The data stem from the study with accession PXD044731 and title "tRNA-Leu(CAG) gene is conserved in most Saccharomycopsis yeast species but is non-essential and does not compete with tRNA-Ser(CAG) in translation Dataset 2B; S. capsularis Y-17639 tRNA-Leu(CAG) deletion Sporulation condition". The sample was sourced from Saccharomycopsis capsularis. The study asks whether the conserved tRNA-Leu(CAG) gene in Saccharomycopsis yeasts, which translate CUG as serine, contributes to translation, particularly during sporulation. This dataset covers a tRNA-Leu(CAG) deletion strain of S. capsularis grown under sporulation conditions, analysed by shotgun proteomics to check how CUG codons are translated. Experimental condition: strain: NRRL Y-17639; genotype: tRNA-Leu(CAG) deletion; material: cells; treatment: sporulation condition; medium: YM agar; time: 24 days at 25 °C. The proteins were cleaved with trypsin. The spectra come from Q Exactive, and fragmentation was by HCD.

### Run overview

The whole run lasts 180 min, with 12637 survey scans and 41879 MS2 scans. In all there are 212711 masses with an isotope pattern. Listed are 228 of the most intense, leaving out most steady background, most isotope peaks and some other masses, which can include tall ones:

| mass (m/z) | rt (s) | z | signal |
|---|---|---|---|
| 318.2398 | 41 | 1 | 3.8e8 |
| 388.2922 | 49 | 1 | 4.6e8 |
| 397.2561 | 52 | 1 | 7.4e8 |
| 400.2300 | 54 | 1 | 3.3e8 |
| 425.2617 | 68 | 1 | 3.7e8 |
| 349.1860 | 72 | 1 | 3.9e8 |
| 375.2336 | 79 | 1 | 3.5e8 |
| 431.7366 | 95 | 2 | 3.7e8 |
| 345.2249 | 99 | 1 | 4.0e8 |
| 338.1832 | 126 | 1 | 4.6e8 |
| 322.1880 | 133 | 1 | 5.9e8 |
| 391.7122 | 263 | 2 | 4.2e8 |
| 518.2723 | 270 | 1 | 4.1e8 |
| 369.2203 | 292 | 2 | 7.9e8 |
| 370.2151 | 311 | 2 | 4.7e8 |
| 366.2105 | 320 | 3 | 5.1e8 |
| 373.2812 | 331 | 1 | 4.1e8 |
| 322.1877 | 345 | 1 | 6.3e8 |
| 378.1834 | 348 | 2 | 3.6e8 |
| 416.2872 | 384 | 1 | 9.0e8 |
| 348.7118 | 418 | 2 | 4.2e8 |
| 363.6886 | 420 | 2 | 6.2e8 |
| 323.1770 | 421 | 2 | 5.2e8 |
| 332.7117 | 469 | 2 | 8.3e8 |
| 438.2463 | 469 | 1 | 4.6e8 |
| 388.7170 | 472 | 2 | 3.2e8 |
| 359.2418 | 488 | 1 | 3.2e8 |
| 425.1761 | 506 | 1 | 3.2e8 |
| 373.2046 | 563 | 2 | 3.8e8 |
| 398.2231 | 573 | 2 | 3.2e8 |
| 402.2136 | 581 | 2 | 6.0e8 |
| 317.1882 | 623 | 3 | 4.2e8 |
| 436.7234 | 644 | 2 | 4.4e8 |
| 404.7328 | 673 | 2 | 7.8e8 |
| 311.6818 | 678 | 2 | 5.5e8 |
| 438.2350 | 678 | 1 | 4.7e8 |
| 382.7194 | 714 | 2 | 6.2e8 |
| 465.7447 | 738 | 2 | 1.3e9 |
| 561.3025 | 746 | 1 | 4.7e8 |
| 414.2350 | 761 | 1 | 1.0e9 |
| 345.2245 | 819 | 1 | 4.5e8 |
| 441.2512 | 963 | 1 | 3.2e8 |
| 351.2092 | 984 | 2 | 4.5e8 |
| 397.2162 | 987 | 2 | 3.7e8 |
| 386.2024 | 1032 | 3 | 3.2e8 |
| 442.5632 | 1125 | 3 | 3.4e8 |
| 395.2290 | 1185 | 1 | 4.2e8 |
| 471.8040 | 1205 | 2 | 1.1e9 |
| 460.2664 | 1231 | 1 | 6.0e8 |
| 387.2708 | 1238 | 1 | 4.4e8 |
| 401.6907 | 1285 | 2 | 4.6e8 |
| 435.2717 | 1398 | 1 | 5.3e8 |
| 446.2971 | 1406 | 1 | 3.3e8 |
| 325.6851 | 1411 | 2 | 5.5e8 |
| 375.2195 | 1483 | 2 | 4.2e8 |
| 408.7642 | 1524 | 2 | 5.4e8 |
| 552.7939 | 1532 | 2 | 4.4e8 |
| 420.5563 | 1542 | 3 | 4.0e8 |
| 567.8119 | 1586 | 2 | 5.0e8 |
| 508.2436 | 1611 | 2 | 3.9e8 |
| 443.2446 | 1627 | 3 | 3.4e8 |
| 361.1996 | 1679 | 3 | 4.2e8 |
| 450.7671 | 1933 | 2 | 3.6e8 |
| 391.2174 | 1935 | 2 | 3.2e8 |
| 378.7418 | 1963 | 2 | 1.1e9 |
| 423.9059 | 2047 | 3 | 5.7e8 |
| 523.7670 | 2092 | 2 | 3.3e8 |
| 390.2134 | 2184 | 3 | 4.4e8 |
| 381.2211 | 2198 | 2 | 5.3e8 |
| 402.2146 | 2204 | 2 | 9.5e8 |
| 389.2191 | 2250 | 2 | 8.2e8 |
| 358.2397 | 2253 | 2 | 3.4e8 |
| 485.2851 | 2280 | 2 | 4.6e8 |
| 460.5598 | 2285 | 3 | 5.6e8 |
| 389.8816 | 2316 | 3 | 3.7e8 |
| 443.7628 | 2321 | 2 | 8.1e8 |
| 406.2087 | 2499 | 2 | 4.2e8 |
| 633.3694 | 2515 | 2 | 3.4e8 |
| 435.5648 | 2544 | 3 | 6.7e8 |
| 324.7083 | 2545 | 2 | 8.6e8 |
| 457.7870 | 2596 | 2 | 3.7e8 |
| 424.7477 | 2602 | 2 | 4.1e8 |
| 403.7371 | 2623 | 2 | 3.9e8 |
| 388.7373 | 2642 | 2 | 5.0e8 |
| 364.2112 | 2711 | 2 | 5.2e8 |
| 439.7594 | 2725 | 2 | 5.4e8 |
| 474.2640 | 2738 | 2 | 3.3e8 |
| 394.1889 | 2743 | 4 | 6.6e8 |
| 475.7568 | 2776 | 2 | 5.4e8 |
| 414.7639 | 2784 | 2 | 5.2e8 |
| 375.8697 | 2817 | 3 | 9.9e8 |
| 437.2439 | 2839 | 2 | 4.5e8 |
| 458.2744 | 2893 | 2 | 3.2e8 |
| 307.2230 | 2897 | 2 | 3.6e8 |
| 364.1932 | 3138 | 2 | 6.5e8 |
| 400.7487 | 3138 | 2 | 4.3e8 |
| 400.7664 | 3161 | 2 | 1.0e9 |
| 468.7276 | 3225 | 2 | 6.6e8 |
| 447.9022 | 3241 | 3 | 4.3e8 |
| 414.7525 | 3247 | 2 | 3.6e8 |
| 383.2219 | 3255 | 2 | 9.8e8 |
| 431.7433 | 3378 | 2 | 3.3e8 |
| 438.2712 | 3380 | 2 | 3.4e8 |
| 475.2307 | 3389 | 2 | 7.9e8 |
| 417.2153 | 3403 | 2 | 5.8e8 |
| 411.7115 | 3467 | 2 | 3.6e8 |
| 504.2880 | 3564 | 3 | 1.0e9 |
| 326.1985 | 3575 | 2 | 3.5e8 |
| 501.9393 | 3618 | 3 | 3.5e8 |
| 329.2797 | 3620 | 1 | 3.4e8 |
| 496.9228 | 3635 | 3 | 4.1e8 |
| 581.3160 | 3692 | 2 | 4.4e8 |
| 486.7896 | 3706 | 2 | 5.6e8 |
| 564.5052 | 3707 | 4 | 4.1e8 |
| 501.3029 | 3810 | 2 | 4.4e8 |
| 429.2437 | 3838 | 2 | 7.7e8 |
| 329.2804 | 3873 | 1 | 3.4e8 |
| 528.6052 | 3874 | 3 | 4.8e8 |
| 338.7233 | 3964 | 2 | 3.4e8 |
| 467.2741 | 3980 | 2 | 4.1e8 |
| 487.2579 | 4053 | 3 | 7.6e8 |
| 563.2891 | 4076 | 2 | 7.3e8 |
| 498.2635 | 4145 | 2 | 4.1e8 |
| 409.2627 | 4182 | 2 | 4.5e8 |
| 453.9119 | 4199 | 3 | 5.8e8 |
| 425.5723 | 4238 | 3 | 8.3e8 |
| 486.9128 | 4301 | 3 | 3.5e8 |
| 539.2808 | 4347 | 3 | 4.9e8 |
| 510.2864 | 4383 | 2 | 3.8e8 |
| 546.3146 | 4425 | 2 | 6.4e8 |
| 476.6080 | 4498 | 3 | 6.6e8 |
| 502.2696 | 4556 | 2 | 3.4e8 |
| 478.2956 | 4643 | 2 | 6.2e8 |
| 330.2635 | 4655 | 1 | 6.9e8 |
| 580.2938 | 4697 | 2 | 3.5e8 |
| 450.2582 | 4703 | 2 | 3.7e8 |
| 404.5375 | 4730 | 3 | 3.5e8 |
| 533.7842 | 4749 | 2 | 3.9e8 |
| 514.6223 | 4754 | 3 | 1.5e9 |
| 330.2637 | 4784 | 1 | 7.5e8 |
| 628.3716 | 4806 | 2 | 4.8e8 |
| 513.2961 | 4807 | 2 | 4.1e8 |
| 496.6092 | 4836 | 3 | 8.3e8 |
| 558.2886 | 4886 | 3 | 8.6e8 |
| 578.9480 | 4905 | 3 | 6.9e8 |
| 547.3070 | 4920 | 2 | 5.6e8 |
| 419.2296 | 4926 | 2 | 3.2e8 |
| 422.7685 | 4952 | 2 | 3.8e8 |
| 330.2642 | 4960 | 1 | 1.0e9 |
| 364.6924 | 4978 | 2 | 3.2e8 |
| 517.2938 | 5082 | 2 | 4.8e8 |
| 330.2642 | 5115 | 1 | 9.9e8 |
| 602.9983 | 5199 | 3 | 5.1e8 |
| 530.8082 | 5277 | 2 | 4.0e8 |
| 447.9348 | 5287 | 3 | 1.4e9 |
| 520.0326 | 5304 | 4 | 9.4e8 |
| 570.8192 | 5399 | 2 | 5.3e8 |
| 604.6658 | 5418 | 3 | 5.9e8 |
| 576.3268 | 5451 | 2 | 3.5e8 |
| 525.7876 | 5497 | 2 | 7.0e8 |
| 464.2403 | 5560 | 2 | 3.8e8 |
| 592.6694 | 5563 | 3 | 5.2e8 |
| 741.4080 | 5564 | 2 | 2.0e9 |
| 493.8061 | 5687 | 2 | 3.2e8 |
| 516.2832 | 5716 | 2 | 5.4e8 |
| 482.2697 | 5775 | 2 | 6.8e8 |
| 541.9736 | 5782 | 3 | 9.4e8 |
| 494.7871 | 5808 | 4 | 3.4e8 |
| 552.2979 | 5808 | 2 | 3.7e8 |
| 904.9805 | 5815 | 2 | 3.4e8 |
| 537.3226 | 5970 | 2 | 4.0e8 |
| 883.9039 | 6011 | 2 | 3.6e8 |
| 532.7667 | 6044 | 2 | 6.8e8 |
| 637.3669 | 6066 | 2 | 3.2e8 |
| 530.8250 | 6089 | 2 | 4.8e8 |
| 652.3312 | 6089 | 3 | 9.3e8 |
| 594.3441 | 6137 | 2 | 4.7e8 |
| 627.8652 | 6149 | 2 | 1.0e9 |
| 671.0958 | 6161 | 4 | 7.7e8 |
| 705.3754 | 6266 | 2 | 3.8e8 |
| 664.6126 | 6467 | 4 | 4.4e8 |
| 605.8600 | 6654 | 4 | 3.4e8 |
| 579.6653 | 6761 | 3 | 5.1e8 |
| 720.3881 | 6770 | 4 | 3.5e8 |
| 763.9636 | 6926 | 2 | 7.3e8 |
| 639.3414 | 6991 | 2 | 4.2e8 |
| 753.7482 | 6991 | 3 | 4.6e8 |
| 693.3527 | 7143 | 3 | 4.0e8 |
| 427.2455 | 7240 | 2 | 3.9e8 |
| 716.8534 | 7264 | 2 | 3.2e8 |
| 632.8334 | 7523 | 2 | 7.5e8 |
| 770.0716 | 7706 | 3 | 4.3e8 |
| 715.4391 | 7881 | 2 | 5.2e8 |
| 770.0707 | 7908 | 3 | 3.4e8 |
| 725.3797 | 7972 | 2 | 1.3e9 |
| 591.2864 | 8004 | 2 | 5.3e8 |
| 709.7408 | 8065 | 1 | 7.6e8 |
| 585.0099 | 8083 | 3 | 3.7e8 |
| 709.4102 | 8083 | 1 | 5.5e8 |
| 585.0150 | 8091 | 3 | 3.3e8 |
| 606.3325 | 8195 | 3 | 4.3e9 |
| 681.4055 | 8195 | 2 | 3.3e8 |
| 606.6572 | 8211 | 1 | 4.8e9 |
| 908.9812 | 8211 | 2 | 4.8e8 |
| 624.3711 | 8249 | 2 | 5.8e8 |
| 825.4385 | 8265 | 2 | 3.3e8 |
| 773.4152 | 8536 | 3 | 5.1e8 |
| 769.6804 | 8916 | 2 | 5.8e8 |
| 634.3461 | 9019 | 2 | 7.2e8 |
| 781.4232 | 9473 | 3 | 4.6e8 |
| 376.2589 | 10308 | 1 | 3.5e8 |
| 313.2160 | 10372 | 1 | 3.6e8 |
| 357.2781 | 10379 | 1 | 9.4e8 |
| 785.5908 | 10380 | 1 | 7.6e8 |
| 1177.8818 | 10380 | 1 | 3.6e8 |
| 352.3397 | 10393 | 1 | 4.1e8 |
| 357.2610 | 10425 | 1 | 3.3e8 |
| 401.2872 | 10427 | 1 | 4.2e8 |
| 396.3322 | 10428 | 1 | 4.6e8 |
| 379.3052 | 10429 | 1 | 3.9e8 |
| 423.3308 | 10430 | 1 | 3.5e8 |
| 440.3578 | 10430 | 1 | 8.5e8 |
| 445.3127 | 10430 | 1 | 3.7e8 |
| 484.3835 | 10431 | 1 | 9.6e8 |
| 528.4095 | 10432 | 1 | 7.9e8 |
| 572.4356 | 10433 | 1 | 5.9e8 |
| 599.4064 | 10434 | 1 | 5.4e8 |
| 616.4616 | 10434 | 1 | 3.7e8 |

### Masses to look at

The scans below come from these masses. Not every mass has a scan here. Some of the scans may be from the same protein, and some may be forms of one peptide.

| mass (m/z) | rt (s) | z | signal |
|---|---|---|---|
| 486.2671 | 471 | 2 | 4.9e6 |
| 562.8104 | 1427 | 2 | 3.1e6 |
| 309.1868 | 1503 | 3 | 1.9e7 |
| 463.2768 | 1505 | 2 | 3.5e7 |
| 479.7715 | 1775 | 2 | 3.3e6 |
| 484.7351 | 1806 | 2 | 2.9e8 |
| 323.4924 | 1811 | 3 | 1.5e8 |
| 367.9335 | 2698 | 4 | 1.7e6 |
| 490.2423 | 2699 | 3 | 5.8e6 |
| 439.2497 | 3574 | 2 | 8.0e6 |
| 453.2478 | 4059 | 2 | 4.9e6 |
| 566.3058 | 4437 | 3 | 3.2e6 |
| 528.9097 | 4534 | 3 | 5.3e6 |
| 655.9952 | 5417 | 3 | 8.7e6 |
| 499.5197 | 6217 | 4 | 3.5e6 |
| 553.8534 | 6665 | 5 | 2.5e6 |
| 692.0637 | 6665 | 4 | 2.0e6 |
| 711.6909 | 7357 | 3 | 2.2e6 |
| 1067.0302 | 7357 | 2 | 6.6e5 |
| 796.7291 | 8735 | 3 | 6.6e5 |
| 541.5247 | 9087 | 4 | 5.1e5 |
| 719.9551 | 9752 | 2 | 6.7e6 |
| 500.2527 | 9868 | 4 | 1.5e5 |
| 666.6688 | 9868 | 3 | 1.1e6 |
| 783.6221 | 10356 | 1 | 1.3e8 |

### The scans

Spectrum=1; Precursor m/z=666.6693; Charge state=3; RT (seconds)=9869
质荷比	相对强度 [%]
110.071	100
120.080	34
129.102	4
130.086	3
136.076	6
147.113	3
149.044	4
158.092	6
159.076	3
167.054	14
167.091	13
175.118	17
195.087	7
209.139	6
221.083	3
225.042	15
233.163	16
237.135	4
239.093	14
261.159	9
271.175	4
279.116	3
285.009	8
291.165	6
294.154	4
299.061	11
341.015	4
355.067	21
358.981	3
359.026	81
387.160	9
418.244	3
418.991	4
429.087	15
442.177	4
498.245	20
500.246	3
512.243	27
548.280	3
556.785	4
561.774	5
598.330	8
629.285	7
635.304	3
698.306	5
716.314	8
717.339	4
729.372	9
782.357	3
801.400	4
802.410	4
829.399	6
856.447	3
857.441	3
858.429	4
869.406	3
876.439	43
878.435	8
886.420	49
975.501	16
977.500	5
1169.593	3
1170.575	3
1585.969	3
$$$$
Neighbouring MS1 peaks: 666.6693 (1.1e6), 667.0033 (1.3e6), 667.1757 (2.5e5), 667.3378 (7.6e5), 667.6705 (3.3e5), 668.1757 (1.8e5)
Hits:
* RDDLESLGHVFMYFLR, confident
Peaks accounted for: {"110.071": "immonium H", "120.080": "immonium F", "136.076": "immonium Y", "158.092": "y1-NH3+", "167.091": "GH-CO internal", "175.118": "y1+", "195.087": "GH internal", "209.139": "HV-CO internal", "233.163": "FL-CO internal", "237.135": "HV internal", "261.159": "FL internal", "271.175": "y2-NH3+", "279.116": "FM internal", "294.154": "GHV internal", "387.160": "b3+", "418.244": "y3-NH3+", "442.177": "FMY internal", "500.246": "b4+", "512.243": "b9++", "556.785": "y8++", "561.774": "b10++", "598.330": "y4+", "629.285": "b5+", "635.304": "b11++", "698.306": "b6-H2O+", "716.314": "b6+", "729.372": "y5+", "782.357": "b13++", "801.400": "a7+", "802.410": "a7+ M+1", "829.399": "b7+", "858.429": "a8+", "876.439": "y6+", "886.420": "b8+", "975.501": "y7+", "1169.593": "y9+"}

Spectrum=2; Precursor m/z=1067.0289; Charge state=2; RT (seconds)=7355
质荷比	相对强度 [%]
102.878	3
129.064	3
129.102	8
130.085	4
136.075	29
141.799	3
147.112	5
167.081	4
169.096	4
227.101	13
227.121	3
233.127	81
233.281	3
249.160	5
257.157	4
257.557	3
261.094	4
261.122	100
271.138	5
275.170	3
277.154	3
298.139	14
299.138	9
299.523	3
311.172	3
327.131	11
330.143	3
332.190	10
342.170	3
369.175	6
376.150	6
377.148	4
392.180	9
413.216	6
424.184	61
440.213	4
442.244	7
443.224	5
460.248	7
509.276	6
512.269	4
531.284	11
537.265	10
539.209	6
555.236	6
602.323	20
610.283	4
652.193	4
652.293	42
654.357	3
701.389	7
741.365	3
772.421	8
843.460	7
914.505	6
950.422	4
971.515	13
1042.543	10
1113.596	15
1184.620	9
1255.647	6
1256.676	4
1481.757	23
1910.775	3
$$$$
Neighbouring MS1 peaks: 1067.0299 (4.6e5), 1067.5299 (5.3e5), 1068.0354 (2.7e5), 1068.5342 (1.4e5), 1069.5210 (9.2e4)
Hits:
* PYYLDPEAAAAGAAAVAAQGQK, confident
Peaks accounted for: {"129.064": "AG internal", "129.102": "y1-H2O+", "130.085": "y1-NH3+", "136.075": "immonium Y", "147.112": "y1+", "227.101": "PE internal", "233.127": "a2+", "249.160": "YL-CO internal", "257.157": "y2-H2O+", "261.122": "b2+", "271.138": "AAQ internal", "275.170": "y2+", "277.154": "YL internal", "298.139": "PEA internal", "299.138": "YY-CO internal", "327.131": "YY internal", "332.190": "y3+", "369.175": "PEAA internal", "392.180": "YLD internal", "424.184": "b3+", "440.213": "YYL internal", "443.224": "y4-NH3+", "460.248": "y4+", "531.284": "y5+", "537.265": "b4+", "602.323": "y6+", "652.293": "b5+", "701.389": "y7+", "772.421": "y8+", "843.460": "y9+", "914.505": "y10+", "971.515": "y11+", "1042.543": "y12+", "1113.596": "y13+", "1184.620": "y14+", "1255.647": "y15+", "1481.757": "y17+"}

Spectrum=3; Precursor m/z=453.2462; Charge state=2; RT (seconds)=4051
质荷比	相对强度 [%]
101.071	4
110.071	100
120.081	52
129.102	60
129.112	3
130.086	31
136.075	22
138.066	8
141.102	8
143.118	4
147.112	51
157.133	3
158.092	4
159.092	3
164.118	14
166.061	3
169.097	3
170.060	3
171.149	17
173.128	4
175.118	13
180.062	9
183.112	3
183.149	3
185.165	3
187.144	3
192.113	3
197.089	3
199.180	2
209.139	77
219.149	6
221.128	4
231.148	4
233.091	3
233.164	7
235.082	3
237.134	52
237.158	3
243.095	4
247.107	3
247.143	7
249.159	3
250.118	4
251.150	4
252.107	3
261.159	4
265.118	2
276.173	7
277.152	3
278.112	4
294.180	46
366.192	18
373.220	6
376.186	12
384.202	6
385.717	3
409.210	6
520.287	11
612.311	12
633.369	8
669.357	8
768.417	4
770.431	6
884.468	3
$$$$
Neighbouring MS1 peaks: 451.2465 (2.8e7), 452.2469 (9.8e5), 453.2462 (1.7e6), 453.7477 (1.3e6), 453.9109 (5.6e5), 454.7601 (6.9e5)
Hits:
* HVFLDFK, confident
Peaks accounted for: {"110.071": "immonium H", "120.081": "immonium F", "129.102": "y1-H2O+", "130.086": "y1-NH3+", "147.112": "y1+", "209.139": "a2+", "219.149": "VF-CO internal", "233.164": "FL-CO internal", "237.134": "b2+", "247.143": "VF internal", "261.159": "FL internal", "277.152": "y2-NH3+", "294.180": "y2+", "366.192": "b3-H2O+", "376.186": "FLD internal", "384.202": "b3+", "409.210": "y3+", "612.311": "b5+", "669.357": "y5+", "768.417": "y6+"}

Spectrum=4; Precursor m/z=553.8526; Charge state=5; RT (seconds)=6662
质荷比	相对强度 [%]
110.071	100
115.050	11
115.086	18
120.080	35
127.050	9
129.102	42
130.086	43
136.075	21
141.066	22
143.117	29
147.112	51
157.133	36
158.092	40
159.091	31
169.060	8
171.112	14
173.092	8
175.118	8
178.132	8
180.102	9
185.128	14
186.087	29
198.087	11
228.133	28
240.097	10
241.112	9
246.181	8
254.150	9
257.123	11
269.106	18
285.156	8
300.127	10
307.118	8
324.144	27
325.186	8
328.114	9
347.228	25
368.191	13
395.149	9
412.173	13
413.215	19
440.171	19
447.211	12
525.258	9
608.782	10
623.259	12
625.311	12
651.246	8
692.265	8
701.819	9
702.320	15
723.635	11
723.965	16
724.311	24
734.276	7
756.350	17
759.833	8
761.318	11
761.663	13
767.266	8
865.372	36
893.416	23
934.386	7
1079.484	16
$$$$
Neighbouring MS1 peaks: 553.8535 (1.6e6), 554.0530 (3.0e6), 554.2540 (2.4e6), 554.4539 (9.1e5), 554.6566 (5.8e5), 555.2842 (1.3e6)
Hits:
* GGINAALGNMHPDDWHWHMYDTVK, confident
Peaks accounted for: {"110.071": "immonium H", "115.050": "b2+", "129.102": "y1-H2O+", "130.086": "y1-NH3+", "136.075": "immonium Y", "143.117": "GI-CO internal", "147.112": "y1+", "157.133": "AL-CO internal", "158.092": "NA-CO internal", "159.091": "immonium W", "171.112": "GI internal", "185.128": "AL internal", "186.087": "NA internal", "228.133": "b3+", "241.112": "MH-CO internal", "246.181": "y2+", "257.123": "NAA internal", "269.106": "MH internal", "285.156": "GIN internal", "324.144": "WH internal", "328.114": "PDD internal", "347.228": "y3+", "413.215": "b5+", "440.171": "GNMH internal", "447.211": "y7++", "608.782": "y9++", "625.311": "y5+", "651.246": "PDDWH internal", "701.819": "y10++", "702.320": "y10++ M+1", "723.635": "y17+++", "723.965": "y17+++ M+1", "756.350": "y6+", "865.372": "y13++", "893.416": "y7+", "1079.484": "y8+"}

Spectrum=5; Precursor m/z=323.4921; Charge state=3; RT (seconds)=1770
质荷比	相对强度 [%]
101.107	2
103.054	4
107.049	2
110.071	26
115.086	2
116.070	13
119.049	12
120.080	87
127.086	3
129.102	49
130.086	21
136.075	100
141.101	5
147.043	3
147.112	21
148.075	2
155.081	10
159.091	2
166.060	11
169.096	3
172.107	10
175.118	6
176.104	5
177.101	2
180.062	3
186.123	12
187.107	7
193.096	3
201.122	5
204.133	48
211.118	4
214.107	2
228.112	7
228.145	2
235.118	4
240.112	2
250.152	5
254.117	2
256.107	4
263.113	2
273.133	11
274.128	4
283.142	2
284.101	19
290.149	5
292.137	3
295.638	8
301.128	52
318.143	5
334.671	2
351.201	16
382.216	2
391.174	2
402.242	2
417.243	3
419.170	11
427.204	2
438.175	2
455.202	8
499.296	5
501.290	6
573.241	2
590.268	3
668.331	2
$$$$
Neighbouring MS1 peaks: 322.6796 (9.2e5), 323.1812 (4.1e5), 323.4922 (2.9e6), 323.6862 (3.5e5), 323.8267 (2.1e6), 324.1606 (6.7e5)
Hits:
* YHPGYFGK, confident
Peaks accounted for: {"101.107": "immonium K", "110.071": "immonium H", "120.080": "immonium F", "127.086": "PG-CO internal", "129.102": "y1-H2O+", "130.086": "y1-NH3+", "136.075": "immonium Y", "147.112": "y1+", "155.081": "PG internal", "176.104": "y3++", "186.123": "y2-H2O+", "187.107": "y2-NH3+", "204.133": "y2+", "235.118": "HP internal", "273.133": "a2+", "292.137": "HPG internal", "301.128": "b2+", "318.143": "PGY internal", "334.671": "y6++", "351.201": "y3+", "427.204": "a4+", "455.202": "b4+", "668.331": "y6+"}

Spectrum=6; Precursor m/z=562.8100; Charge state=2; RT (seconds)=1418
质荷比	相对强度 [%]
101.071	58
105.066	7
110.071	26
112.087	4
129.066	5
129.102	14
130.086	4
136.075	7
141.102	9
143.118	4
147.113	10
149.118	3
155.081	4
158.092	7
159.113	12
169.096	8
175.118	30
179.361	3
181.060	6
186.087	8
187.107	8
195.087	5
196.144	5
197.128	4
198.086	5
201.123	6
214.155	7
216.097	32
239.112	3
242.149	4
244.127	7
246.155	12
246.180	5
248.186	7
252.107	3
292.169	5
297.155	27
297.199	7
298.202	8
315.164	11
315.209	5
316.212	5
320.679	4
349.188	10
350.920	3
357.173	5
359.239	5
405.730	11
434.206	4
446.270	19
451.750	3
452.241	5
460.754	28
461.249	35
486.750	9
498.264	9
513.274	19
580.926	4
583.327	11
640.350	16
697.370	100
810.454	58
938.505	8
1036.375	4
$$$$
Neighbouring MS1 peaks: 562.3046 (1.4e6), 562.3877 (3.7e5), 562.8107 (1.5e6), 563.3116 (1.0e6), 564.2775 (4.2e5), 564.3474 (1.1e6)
Hits: none found

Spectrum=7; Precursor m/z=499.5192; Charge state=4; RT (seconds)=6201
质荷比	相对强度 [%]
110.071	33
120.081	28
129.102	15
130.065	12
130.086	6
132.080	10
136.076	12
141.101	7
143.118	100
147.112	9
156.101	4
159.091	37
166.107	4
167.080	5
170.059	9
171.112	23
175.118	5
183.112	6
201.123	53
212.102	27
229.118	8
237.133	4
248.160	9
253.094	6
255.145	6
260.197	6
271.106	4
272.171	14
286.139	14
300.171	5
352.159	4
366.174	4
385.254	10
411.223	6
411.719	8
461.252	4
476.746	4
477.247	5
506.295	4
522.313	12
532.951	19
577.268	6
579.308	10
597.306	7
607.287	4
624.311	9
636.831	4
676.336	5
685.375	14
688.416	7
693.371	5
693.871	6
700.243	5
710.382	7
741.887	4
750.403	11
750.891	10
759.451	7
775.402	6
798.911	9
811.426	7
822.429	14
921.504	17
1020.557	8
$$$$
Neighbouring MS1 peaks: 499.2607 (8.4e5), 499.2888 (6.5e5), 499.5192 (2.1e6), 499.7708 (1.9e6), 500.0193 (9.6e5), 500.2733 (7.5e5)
Hits:
* GLDIPNIDHVVHYHLPR, confident
Peaks accounted for: {"110.071": "immonium H", "136.076": "immonium Y", "143.118": "a2+", "171.112": "b2+", "175.118": "y1+", "201.123": "LD-CO internal", "212.102": "PN internal", "229.118": "LD internal", "237.133": "HV internal", "253.094": "DH internal", "255.145": "y2-NH3+", "272.171": "y2+", "286.139": "b3+", "352.159": "DHV internal", "366.174": "IDH internal", "385.254": "y3+", "411.719": "y6++", "461.252": "y7++", "522.313": "y4+", "532.951": "y13+++", "577.268": "PNIDH internal", "636.831": "y10++", "676.336": "PNIDHV internal", "685.375": "y5+", "693.371": "y11++", "693.871": "y11++ M+1", "741.887": "y12-NH3++", "750.403": "y12++", "798.911": "y13++", "822.429": "y6+", "921.504": "y7+", "1020.557": "y8+"}

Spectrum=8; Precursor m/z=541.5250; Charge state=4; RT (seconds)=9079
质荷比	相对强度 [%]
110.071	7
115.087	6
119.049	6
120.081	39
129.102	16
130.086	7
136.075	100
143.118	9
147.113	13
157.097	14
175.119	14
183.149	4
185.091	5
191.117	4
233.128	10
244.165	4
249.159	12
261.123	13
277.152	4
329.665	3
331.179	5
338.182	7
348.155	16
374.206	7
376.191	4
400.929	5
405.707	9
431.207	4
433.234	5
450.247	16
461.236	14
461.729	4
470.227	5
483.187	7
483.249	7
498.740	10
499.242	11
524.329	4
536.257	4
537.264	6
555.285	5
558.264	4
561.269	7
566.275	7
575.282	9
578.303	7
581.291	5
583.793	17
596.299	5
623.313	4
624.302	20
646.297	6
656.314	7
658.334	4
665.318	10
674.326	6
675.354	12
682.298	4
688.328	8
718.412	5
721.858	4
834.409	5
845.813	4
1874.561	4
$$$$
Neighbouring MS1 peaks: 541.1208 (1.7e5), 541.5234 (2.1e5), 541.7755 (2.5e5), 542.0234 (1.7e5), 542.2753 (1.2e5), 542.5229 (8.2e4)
Hits:
* SPYIYPLYGLGELPQGFAR plus a sodium ion in place of a proton (+21.982 Da), site not determined, fairly confident
Peaks accounted for: {"120.081": "immonium F", "136.075": "immonium Y", "157.097": "a2+", "175.119": "y1+", "185.091": "b2+", "233.128": "PY-CO internal", "249.159": "YI-CO internal", "261.123": "PY internal", "277.152": "YI internal", "329.665": "y6-NH3++", "338.182": "y6++", "348.155": "b3+", "374.206": "PYI internal", "376.191": "y3-NH3+", "450.247": "y4+", "461.236": "b4+", "461.729": "y8-NH3++", "498.740": "y9++", "499.242": "y9++ M+1", "537.264": "p-NH3++++", "555.285": "y10++", "561.269": "y5-NH3+", "575.282": "y11-NH3++", "578.303": "y5+", "583.793": "y11++", "624.302": "b5+", "656.314": "y12-H2O++", "658.334": "y6-NH3+", "675.354": "y6+"}

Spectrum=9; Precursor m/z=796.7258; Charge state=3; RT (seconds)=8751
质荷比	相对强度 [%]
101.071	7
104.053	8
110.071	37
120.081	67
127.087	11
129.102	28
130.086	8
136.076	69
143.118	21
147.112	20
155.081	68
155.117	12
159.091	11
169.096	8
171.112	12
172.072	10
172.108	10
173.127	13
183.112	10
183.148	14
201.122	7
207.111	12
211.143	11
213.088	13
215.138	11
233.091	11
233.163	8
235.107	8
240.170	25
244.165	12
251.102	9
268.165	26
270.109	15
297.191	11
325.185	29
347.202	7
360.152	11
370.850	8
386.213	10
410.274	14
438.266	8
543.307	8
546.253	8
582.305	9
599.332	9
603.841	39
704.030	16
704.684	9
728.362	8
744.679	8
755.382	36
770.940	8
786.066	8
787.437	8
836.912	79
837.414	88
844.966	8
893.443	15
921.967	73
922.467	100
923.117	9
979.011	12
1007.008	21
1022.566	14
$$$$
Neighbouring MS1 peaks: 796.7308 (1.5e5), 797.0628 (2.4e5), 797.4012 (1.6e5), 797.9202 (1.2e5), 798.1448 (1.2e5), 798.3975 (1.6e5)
Hits:
* YDPGIGIYGMDFYVVVGRPGGR, fairly confident
Peaks accounted for: {"104.053": "immonium M", "120.081": "immonium F", "136.076": "immonium Y", "251.102": "a2+", "268.165": "PGI internal", "270.109": "DPG internal", "325.185": "PGIG internal", "386.213": "y4+", "438.266": "PGIGI internal", "546.253": "b5+", "582.305": "y6-NH3+", "599.332": "y6+", "603.841": "y11++", "704.030": "y20+++", "755.382": "y14++", "836.912": "y15++", "837.414": "y15++ M+1", "893.443": "y16++", "921.967": "y17++", "922.467": "y17++ M+1", "1007.008": "y19++"}

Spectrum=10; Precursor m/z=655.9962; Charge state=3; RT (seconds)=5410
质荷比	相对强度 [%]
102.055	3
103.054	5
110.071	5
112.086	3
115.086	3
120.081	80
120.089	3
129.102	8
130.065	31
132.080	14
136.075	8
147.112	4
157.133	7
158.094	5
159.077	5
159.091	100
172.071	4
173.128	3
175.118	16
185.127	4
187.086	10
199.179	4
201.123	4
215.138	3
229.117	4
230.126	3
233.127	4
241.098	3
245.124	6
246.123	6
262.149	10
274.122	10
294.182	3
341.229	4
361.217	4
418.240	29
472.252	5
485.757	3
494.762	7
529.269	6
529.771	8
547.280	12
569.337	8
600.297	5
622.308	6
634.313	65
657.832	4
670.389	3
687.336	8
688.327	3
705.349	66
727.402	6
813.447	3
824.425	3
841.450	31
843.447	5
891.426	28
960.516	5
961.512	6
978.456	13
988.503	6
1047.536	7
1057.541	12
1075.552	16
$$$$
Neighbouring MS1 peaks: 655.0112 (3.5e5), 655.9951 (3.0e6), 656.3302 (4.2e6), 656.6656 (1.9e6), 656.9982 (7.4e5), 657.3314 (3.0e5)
Hits:
* ALRVETGNFSWASEGVSR, confident
Peaks accounted for: {"102.055": "immonium E", "112.086": "immonium R-NH3", "120.081": "immonium F", "157.133": "a2+", "158.094": "y1-NH3+", "159.077": "TG internal", "159.091": "immonium W", "172.071": "GN internal", "175.118": "y1+", "185.127": "b2+", "201.123": "VE-CO internal", "229.117": "VE internal", "245.124": "y2-NH3+", "262.149": "y2+", "341.229": "b3+", "361.217": "y3+", "418.240": "y4+", "485.757": "b9-H2O++", "494.762": "b9++", "529.269": "y5-H2O+", "529.771": "b10-NH3++", "547.280": "y5+", "569.337": "b5+", "622.308": "b11-H2O++", "634.313": "y6+", "657.832": "b12-H2O++", "670.389": "b6+", "687.336": "y7-H2O+", "688.327": "y7-NH3+", "705.349": "y7+", "727.402": "b7+", "824.425": "b8-NH3+", "841.450": "b8+", "891.426": "y8+", "960.516": "a9+", "961.512": "a9+ M+1", "978.456": "y9+", "988.503": "b9+", "1057.541": "b10-H2O+", "1075.552": "b10+"}

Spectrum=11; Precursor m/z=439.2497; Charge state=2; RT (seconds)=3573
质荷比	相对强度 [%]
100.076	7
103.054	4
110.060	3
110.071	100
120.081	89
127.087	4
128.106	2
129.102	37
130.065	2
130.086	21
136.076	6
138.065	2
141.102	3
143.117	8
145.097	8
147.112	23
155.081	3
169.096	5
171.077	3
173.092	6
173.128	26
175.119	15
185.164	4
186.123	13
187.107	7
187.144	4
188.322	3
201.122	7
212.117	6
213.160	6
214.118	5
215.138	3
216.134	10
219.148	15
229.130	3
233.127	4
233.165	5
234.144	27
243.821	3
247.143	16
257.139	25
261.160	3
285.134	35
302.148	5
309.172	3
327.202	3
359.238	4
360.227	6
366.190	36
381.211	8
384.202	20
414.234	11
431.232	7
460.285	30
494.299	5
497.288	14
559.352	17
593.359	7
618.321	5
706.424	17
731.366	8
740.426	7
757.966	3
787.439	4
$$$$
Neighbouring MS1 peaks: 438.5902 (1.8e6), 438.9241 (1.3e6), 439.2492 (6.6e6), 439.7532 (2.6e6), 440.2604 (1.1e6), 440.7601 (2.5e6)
Hits:
* HFVLFSK, confident
Peaks accounted for: {"110.071": "immonium H", "120.081": "immonium F", "129.102": "y1-H2O+", "130.086": "y1-NH3+", "147.112": "y1+", "185.164": "VL-CO internal", "213.160": "VL internal", "216.134": "y2-H2O+", "219.148": "FV-CO internal", "233.165": "LF-CO internal", "234.144": "y2+", "247.143": "FV internal", "257.139": "a2+", "261.160": "LF internal", "285.134": "b2+", "360.227": "FVL internal", "366.190": "b6++", "381.211": "y3+", "384.202": "b3+", "494.299": "y4+", "497.288": "b4+", "593.359": "y5+", "740.426": "y6+"}

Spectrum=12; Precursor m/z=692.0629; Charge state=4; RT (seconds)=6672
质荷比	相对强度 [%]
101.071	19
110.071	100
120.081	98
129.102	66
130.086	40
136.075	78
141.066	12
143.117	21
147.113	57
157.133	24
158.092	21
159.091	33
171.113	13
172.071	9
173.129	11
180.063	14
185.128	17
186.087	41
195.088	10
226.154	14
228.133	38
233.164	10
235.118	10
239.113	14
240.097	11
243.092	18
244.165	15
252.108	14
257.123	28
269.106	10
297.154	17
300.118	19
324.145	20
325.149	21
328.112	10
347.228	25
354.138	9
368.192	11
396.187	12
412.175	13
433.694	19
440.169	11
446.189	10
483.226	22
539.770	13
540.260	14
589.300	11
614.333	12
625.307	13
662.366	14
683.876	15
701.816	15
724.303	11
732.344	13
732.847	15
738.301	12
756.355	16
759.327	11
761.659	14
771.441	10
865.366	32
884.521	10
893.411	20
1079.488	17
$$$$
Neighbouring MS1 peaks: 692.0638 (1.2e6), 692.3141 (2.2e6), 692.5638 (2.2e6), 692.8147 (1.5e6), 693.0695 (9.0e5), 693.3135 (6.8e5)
Same neutral mass as scan 4, at another charge and at about the same time. Recurring here: scan 4's y1+, y3+, y5+, y6+, y7+, y8+, y10++ and y13++.
Hits:
* GGINAALGNMHPDDWHWHMYDTVK, fairly confident
Peaks accounted for: {"110.071": "immonium H", "129.102": "y1-H2O+", "130.086": "y1-NH3+", "136.075": "immonium Y", "147.113": "y1+", "159.091": "immonium W", "228.133": "b3+", "257.123": "NAA internal", "325.149": "b4-NH3+", "328.112": "PDD internal", "347.228": "y3+", "396.187": "b5-NH3+", "440.169": "GNMH internal", "540.260": "y8++", "625.307": "y5+", "701.816": "y10++", "756.355": "y6+", "759.327": "y11++", "865.366": "y13++", "893.411": "y7+", "1079.488": "y8+"}

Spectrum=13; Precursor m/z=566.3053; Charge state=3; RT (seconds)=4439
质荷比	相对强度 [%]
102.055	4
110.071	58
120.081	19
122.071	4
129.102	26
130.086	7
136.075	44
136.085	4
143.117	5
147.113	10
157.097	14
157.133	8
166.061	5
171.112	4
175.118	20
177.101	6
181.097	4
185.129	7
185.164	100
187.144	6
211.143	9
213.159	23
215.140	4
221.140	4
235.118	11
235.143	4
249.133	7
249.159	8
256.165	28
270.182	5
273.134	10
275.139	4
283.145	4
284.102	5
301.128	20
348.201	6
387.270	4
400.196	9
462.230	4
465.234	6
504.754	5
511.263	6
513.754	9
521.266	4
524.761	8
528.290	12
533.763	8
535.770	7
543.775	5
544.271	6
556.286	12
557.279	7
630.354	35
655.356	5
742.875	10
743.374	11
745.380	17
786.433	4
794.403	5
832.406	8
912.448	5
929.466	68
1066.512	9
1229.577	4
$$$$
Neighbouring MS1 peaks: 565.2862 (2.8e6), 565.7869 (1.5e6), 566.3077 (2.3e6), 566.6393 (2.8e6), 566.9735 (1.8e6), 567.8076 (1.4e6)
Hits:
* IVGVVYHPSN[Deamidated]NELVR, confident
Peaks accounted for: {"102.055": "immonium E", "110.071": "immonium H", "129.102": "VG-CO internal", "136.075": "immonium Y", "157.097": "VG internal", "175.118": "y1+", "185.164": "a2+", "213.159": "b2+", "235.118": "HP internal", "256.165": "VGV internal", "270.182": "b3+", "273.134": "YH-CO internal", "301.128": "YH internal", "387.270": "y3+", "400.196": "VYH internal", "465.234": "y8++", "524.761": "y9-H2O++", "533.763": "y9++", "630.354": "y5+", "742.875": "y13++", "743.374": "y13++ M+1", "745.380": "y6+", "832.406": "y7+", "912.448": "y8-NH3+", "929.466": "y8+", "1066.512": "y9+", "1229.577": "y10+"}

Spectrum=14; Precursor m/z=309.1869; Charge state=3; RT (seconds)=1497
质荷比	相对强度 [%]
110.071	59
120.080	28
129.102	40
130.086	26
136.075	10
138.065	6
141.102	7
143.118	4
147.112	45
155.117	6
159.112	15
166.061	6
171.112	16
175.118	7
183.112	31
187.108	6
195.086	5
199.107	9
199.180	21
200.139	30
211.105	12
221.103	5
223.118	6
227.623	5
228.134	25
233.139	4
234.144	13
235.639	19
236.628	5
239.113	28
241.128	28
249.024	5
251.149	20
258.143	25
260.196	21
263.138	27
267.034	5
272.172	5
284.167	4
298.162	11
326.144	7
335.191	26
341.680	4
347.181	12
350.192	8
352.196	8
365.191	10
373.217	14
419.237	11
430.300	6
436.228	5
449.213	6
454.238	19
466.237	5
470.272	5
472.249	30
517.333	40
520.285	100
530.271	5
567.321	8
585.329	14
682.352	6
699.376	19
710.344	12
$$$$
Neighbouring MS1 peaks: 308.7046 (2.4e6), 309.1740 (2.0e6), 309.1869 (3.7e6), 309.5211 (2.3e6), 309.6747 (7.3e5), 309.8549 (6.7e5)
Hits:
* ILNIHTSK, confident
Peaks accounted for: {"110.071": "immonium H", "129.102": "y1-H2O+", "130.086": "y1-NH3+", "147.112": "y1+", "199.180": "a2+", "227.623": "y4-H2O++", "234.144": "y2+", "236.628": "y4++", "284.167": "y5-H2O++", "326.144": "HTS internal", "335.191": "y3+", "341.680": "y6-NH3++", "350.192": "y6++", "352.196": "IHT internal", "365.191": "NIH internal", "454.238": "y4-H2O+", "466.237": "NIHT internal", "472.249": "y4+", "567.321": "y5-H2O+", "585.329": "y5+", "682.352": "y6-NH3+", "699.376": "y6+"}

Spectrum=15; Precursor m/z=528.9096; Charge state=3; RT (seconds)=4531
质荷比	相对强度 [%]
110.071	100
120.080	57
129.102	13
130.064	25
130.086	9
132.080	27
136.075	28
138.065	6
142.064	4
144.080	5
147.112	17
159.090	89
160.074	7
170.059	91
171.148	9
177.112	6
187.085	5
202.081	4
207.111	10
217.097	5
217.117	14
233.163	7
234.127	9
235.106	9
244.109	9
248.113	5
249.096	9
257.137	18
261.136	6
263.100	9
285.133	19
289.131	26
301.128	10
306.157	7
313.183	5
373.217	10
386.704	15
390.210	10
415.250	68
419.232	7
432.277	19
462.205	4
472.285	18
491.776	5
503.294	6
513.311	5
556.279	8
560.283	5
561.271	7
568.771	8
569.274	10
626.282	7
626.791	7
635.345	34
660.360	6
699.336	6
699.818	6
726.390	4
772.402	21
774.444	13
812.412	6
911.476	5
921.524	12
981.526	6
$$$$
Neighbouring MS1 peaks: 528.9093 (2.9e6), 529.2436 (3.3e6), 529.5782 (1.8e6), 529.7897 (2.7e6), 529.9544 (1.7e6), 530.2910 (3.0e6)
Hits:
* WFDSNYHYVRPT, confident
Peaks accounted for: {"110.071": "immonium H", "120.080": "immonium F", "136.075": "immonium Y", "159.090": "immonium W", "202.081": "SN internal", "217.117": "y2+", "235.106": "FD-CO internal", "263.100": "FD internal", "301.128": "YH internal", "306.157": "a2+", "373.217": "y3+", "386.704": "y6++", "472.285": "y4+", "568.771": "y9++", "569.274": "y9++ M+1", "626.282": "y10++", "635.345": "y5+", "699.818": "y11++", "772.402": "y6+"}

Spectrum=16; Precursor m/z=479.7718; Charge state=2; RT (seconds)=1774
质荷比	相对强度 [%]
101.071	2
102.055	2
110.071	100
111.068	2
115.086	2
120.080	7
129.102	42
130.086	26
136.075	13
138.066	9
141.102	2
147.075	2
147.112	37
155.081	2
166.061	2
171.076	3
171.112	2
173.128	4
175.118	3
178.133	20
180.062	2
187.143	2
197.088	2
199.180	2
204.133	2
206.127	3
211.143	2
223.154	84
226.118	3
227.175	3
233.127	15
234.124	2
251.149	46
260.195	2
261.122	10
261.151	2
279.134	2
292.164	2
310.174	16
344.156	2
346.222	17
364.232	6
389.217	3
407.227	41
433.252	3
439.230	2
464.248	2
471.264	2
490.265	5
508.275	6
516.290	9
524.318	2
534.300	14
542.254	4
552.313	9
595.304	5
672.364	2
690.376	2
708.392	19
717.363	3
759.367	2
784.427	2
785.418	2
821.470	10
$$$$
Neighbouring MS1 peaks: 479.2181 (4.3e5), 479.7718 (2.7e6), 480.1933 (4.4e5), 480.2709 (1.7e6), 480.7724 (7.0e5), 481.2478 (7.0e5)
Hits:
* HILSTPYK, confident
Peaks accounted for: {"110.071": "immonium H", "129.102": "y1-H2O+", "130.086": "y1-NH3+", "136.075": "immonium Y", "147.112": "y1+", "199.180": "IL-CO internal", "223.154": "a2+", "227.175": "IL internal", "233.127": "PY-CO internal", "251.149": "b2+", "261.122": "PY internal", "292.164": "y2-H2O+", "310.174": "y2+", "346.222": "b3-H2O+", "364.232": "b3+", "389.217": "y3-H2O+", "407.227": "y3+", "433.252": "b4-H2O+", "490.265": "y4-H2O+", "508.275": "y4+", "524.318": "a5+", "534.300": "b5-H2O+", "552.313": "b5+", "595.304": "y5+", "690.376": "y6-H2O+", "708.392": "y6+", "821.470": "y7+"}

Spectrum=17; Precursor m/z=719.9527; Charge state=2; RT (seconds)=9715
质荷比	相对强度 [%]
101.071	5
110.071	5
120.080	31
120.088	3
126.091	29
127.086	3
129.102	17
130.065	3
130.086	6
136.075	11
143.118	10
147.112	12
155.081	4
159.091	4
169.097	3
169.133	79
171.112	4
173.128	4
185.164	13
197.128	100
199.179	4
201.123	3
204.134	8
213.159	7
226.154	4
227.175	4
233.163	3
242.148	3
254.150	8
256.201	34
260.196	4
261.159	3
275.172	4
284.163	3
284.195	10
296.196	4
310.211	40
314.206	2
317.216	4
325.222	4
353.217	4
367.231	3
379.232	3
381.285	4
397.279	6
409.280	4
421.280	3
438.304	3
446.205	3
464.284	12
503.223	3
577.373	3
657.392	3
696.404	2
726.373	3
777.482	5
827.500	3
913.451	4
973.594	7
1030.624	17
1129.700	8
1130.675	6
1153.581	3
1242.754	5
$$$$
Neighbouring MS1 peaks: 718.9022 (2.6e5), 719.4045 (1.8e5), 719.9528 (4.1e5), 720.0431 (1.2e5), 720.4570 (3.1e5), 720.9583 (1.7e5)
Hits:
* PVIVGPVSLLFLGK, confident
Peaks accounted for: {"120.080": "immonium F", "127.086": "GP-CO internal", "129.102": "y1-H2O+", "130.086": "y1-NH3+", "143.118": "LG-CO internal", "147.112": "y1+", "155.081": "GP internal", "169.133": "a2+", "171.112": "LG internal", "173.128": "SL-CO internal", "185.164": "VI-CO internal", "197.128": "b2+", "199.179": "LL-CO internal", "201.123": "SL internal", "204.134": "y2+", "213.159": "VI internal", "227.175": "LL internal", "233.163": "LF-CO internal", "254.150": "VGP internal", "261.159": "LF internal", "296.196": "SLL-H2O internal", "310.211": "b3+", "314.206": "SLL internal", "317.216": "y3+", "353.217": "VGPV internal", "367.231": "IVGP internal", "381.285": "a4+", "409.280": "b4+", "464.284": "y4+", "577.373": "y5+", "657.392": "PVSLLF internal", "777.482": "y7+", "973.594": "y9+", "1030.624": "y10+", "1129.700": "y11+"}

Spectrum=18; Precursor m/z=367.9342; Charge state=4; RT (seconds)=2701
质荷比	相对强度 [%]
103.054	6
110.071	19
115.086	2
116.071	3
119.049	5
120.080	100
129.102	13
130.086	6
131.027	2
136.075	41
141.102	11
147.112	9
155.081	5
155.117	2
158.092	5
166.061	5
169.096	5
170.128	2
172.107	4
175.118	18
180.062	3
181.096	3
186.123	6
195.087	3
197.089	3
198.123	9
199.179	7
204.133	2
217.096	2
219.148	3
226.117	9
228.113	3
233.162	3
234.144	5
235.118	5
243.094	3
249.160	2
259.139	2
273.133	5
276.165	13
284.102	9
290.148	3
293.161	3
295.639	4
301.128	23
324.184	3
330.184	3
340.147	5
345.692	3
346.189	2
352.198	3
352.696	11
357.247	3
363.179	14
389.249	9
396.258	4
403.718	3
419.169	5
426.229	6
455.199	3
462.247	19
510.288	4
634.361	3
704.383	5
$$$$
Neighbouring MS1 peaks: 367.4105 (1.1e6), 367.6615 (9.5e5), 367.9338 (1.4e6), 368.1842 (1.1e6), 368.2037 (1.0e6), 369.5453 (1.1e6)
Against scan 5, the neutral mass is about 500.25 Da heavier. The peaks in common include that scan's b2+ and b4+. Moved by the same mass, divided by the ion's charge: that scan's y2+ to 704.383 (y6+ here), y3++ to 426.229 (y7++ here).
Hits:
* YHPGYFGK[Carbamidomethyl]VGMR, fairly confident
Peaks accounted for: {"110.071": "immonium H", "120.080": "immonium F", "136.075": "immonium Y", "155.081": "PG internal", "158.092": "y1-NH3+", "175.118": "y1+", "235.118": "HP internal", "273.133": "a2+", "301.128": "b2+", "324.184": "y5++", "352.696": "y6++", "363.179": "y3+", "426.229": "y7++", "455.199": "b4+", "462.247": "y4+", "704.383": "y6+"}

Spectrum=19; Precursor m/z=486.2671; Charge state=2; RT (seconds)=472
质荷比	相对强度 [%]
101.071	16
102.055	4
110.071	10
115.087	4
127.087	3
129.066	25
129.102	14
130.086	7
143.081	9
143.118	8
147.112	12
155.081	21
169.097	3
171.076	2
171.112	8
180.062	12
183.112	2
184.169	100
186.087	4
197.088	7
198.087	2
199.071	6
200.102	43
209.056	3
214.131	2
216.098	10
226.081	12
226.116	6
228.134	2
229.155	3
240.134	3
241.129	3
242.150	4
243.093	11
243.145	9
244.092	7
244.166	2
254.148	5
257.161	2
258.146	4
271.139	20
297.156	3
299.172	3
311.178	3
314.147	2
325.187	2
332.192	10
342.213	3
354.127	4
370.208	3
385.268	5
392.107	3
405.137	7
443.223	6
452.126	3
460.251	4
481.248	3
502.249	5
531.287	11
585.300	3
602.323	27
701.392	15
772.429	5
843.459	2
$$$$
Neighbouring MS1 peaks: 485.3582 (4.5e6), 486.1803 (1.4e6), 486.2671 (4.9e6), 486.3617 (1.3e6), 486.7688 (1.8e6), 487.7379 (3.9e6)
Relative to scan 2, this peptide measures about 1161.52 Da lighter. Shared peaks include that scan's y1+, y3+, y4+, y5+, y6+, y7+, y8+ and y9+.
Hits:
* GAAAVAAQGQK, confident
Peaks accounted for: {"101.071": "a2+", "129.066": "b2+", "129.102": "y1-H2O+", "130.086": "y1-NH3+", "147.112": "y1+", "200.102": "b3+", "242.150": "AAV internal", "243.145": "a4+", "257.161": "y2-H2O+", "258.146": "y2-NH3+", "271.139": "b4+", "314.147": "QGQ internal", "332.192": "y3+", "342.213": "a5+", "370.208": "b5+", "443.223": "y4-NH3+", "460.251": "y4+", "531.287": "y5+", "585.300": "y6-NH3+", "602.323": "y6+", "701.392": "y7+", "772.429": "y8+", "843.459": "y9+"}

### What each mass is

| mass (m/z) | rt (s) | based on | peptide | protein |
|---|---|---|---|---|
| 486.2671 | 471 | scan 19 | GAAAVAAQGQK | phosphoglycerate mutase (2,3-diphosphoglycerate-dependent) (A0AAV5QM16) |
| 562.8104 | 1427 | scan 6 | unlabelled | - |
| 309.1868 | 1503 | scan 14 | ILNIHTSK | 26S proteasome regulatory subunit 4 homolog (A0AAV5QLB6) |
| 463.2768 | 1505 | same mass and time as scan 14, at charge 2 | ILNIHTSK | 26S proteasome regulatory subunit 4 homolog (A0AAV5QLB6) |
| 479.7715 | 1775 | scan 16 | HILSTPYK | Histone acetyltransferase (A0AAV5QRA5) |
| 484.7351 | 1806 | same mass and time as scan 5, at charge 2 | YHPGYFGK | 60S ribosomal protein L28 (A0AAV5QRA4) |
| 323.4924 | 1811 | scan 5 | YHPGYFGK | 60S ribosomal protein L28 (A0AAV5QRA4) |
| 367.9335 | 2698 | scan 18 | YHPGYFGK[Carbamidomethyl]VGMR | 60S ribosomal protein L28 (A0AAV5QRA4) |
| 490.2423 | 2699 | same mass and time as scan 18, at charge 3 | YHPGYFGK[Carbamidomethyl]VGMR | 60S ribosomal protein L28 (A0AAV5QRA4) |
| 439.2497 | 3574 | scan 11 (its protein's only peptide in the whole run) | HFVLFSK | Mob1 protein (A0AAV5QPQ7) (rests on one peptide) |
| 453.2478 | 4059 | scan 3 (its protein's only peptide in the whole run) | HVFLDFK | Actin cytoskeleton-regulatory complex protein SLA1 (A0AAV5QRP4) (rests on one peptide) |
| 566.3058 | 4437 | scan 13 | IVGVVYHPSN[Deamidated]NELVR | 40S ribosomal protein S8 (A0AAV5QPY6) |
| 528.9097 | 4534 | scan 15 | WFDSNYHYVRPT | 5-methyltetrahydropteroyltriglutamate--homocysteine S-methyltransferase (A0AAV5QT74) |
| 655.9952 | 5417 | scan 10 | ALRVETGNFSWASEGVSR | 40S ribosomal protein S8 (A0AAV5QPY6) |
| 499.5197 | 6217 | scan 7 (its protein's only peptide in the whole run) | GLDIPNIDHVVHYHLPR | ATP-dependent RNA helicase (A0AAV5QVQ8) (rests on one peptide) |
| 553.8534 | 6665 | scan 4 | GGINAALGNMHPDDWHWHMYDTVK | Succinate dehydrogenase [ubiquinone] flavoprotein subunit, mitochondrial (A0AAV5QX09) |
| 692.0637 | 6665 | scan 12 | GGINAALGNMHPDDWHWHMYDTVK | Succinate dehydrogenase [ubiquinone] flavoprotein subunit, mitochondrial (A0AAV5QX09) |
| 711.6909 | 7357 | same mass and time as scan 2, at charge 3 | PYYLDPEAAAAGAAAVAAQGQK | phosphoglycerate mutase (2,3-diphosphoglycerate-dependent) (A0AAV5QM16) |
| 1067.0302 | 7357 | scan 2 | PYYLDPEAAAAGAAAVAAQGQK | phosphoglycerate mutase (2,3-diphosphoglycerate-dependent) (A0AAV5QM16) |
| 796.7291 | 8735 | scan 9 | YDPGIGIYGMDFYVVVGRPGGR | Ribosomal 60S subunit protein L11B (A0AAV5QGG4) |
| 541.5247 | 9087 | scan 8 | SPYIYPLYGLGELPQGFAR + a sodium ion in place of a proton (+21.982 Da) (site open) | Rab GDP dissociation inhibitor (A0AAV5QQ44) |
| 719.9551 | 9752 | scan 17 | PVIVGPVSLLFLGK | 5-methyltetrahydropteroyltriglutamate--homocysteine S-methyltransferase (A0AAV5QT74) |
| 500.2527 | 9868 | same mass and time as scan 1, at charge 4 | RDDLESLGHVFMYFLR | non-specific serine/threonine protein kinase (A0AAV5QV91) |
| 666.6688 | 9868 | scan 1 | RDDLESLGHVFMYFLR | non-specific serine/threonine protein kinase (A0AAV5QV91) |
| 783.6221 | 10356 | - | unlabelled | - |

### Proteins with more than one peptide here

- Scans 2 and 19: 2 peptides of phosphoglycerate mutase (2,3-diphosphoglycerate-dependent) (DASC09_027150, A0AAV5QM16, Saccharomycopsis crataegensis). These scans cover residues 227-248 of its 249 residues.
- Scans 5 and 18: 2 peptides of 60S ribosomal protein L28 (DASC09_047470, A0AAV5QRA4, Saccharomycopsis crataegensis). These scans cover residues 48-59 of its 149 residues.
- Scans 10 and 13: 2 peptides of 40S ribosomal protein S8 (DASC09_035480, A0AAV5QPY6, Saccharomycopsis crataegensis). These scans cover residues 57-74 and 78-92 of its 202 residues.
- Scans 15 and 17: 2 peptides of 5-methyltetrahydropteroyltriglutamate--homocysteine S-methyltransferase (DASC09_046730, A0AAV5QT74, Saccharomycopsis crataegensis). These scans cover residues 117-128 and 158-171 of its 765 residues.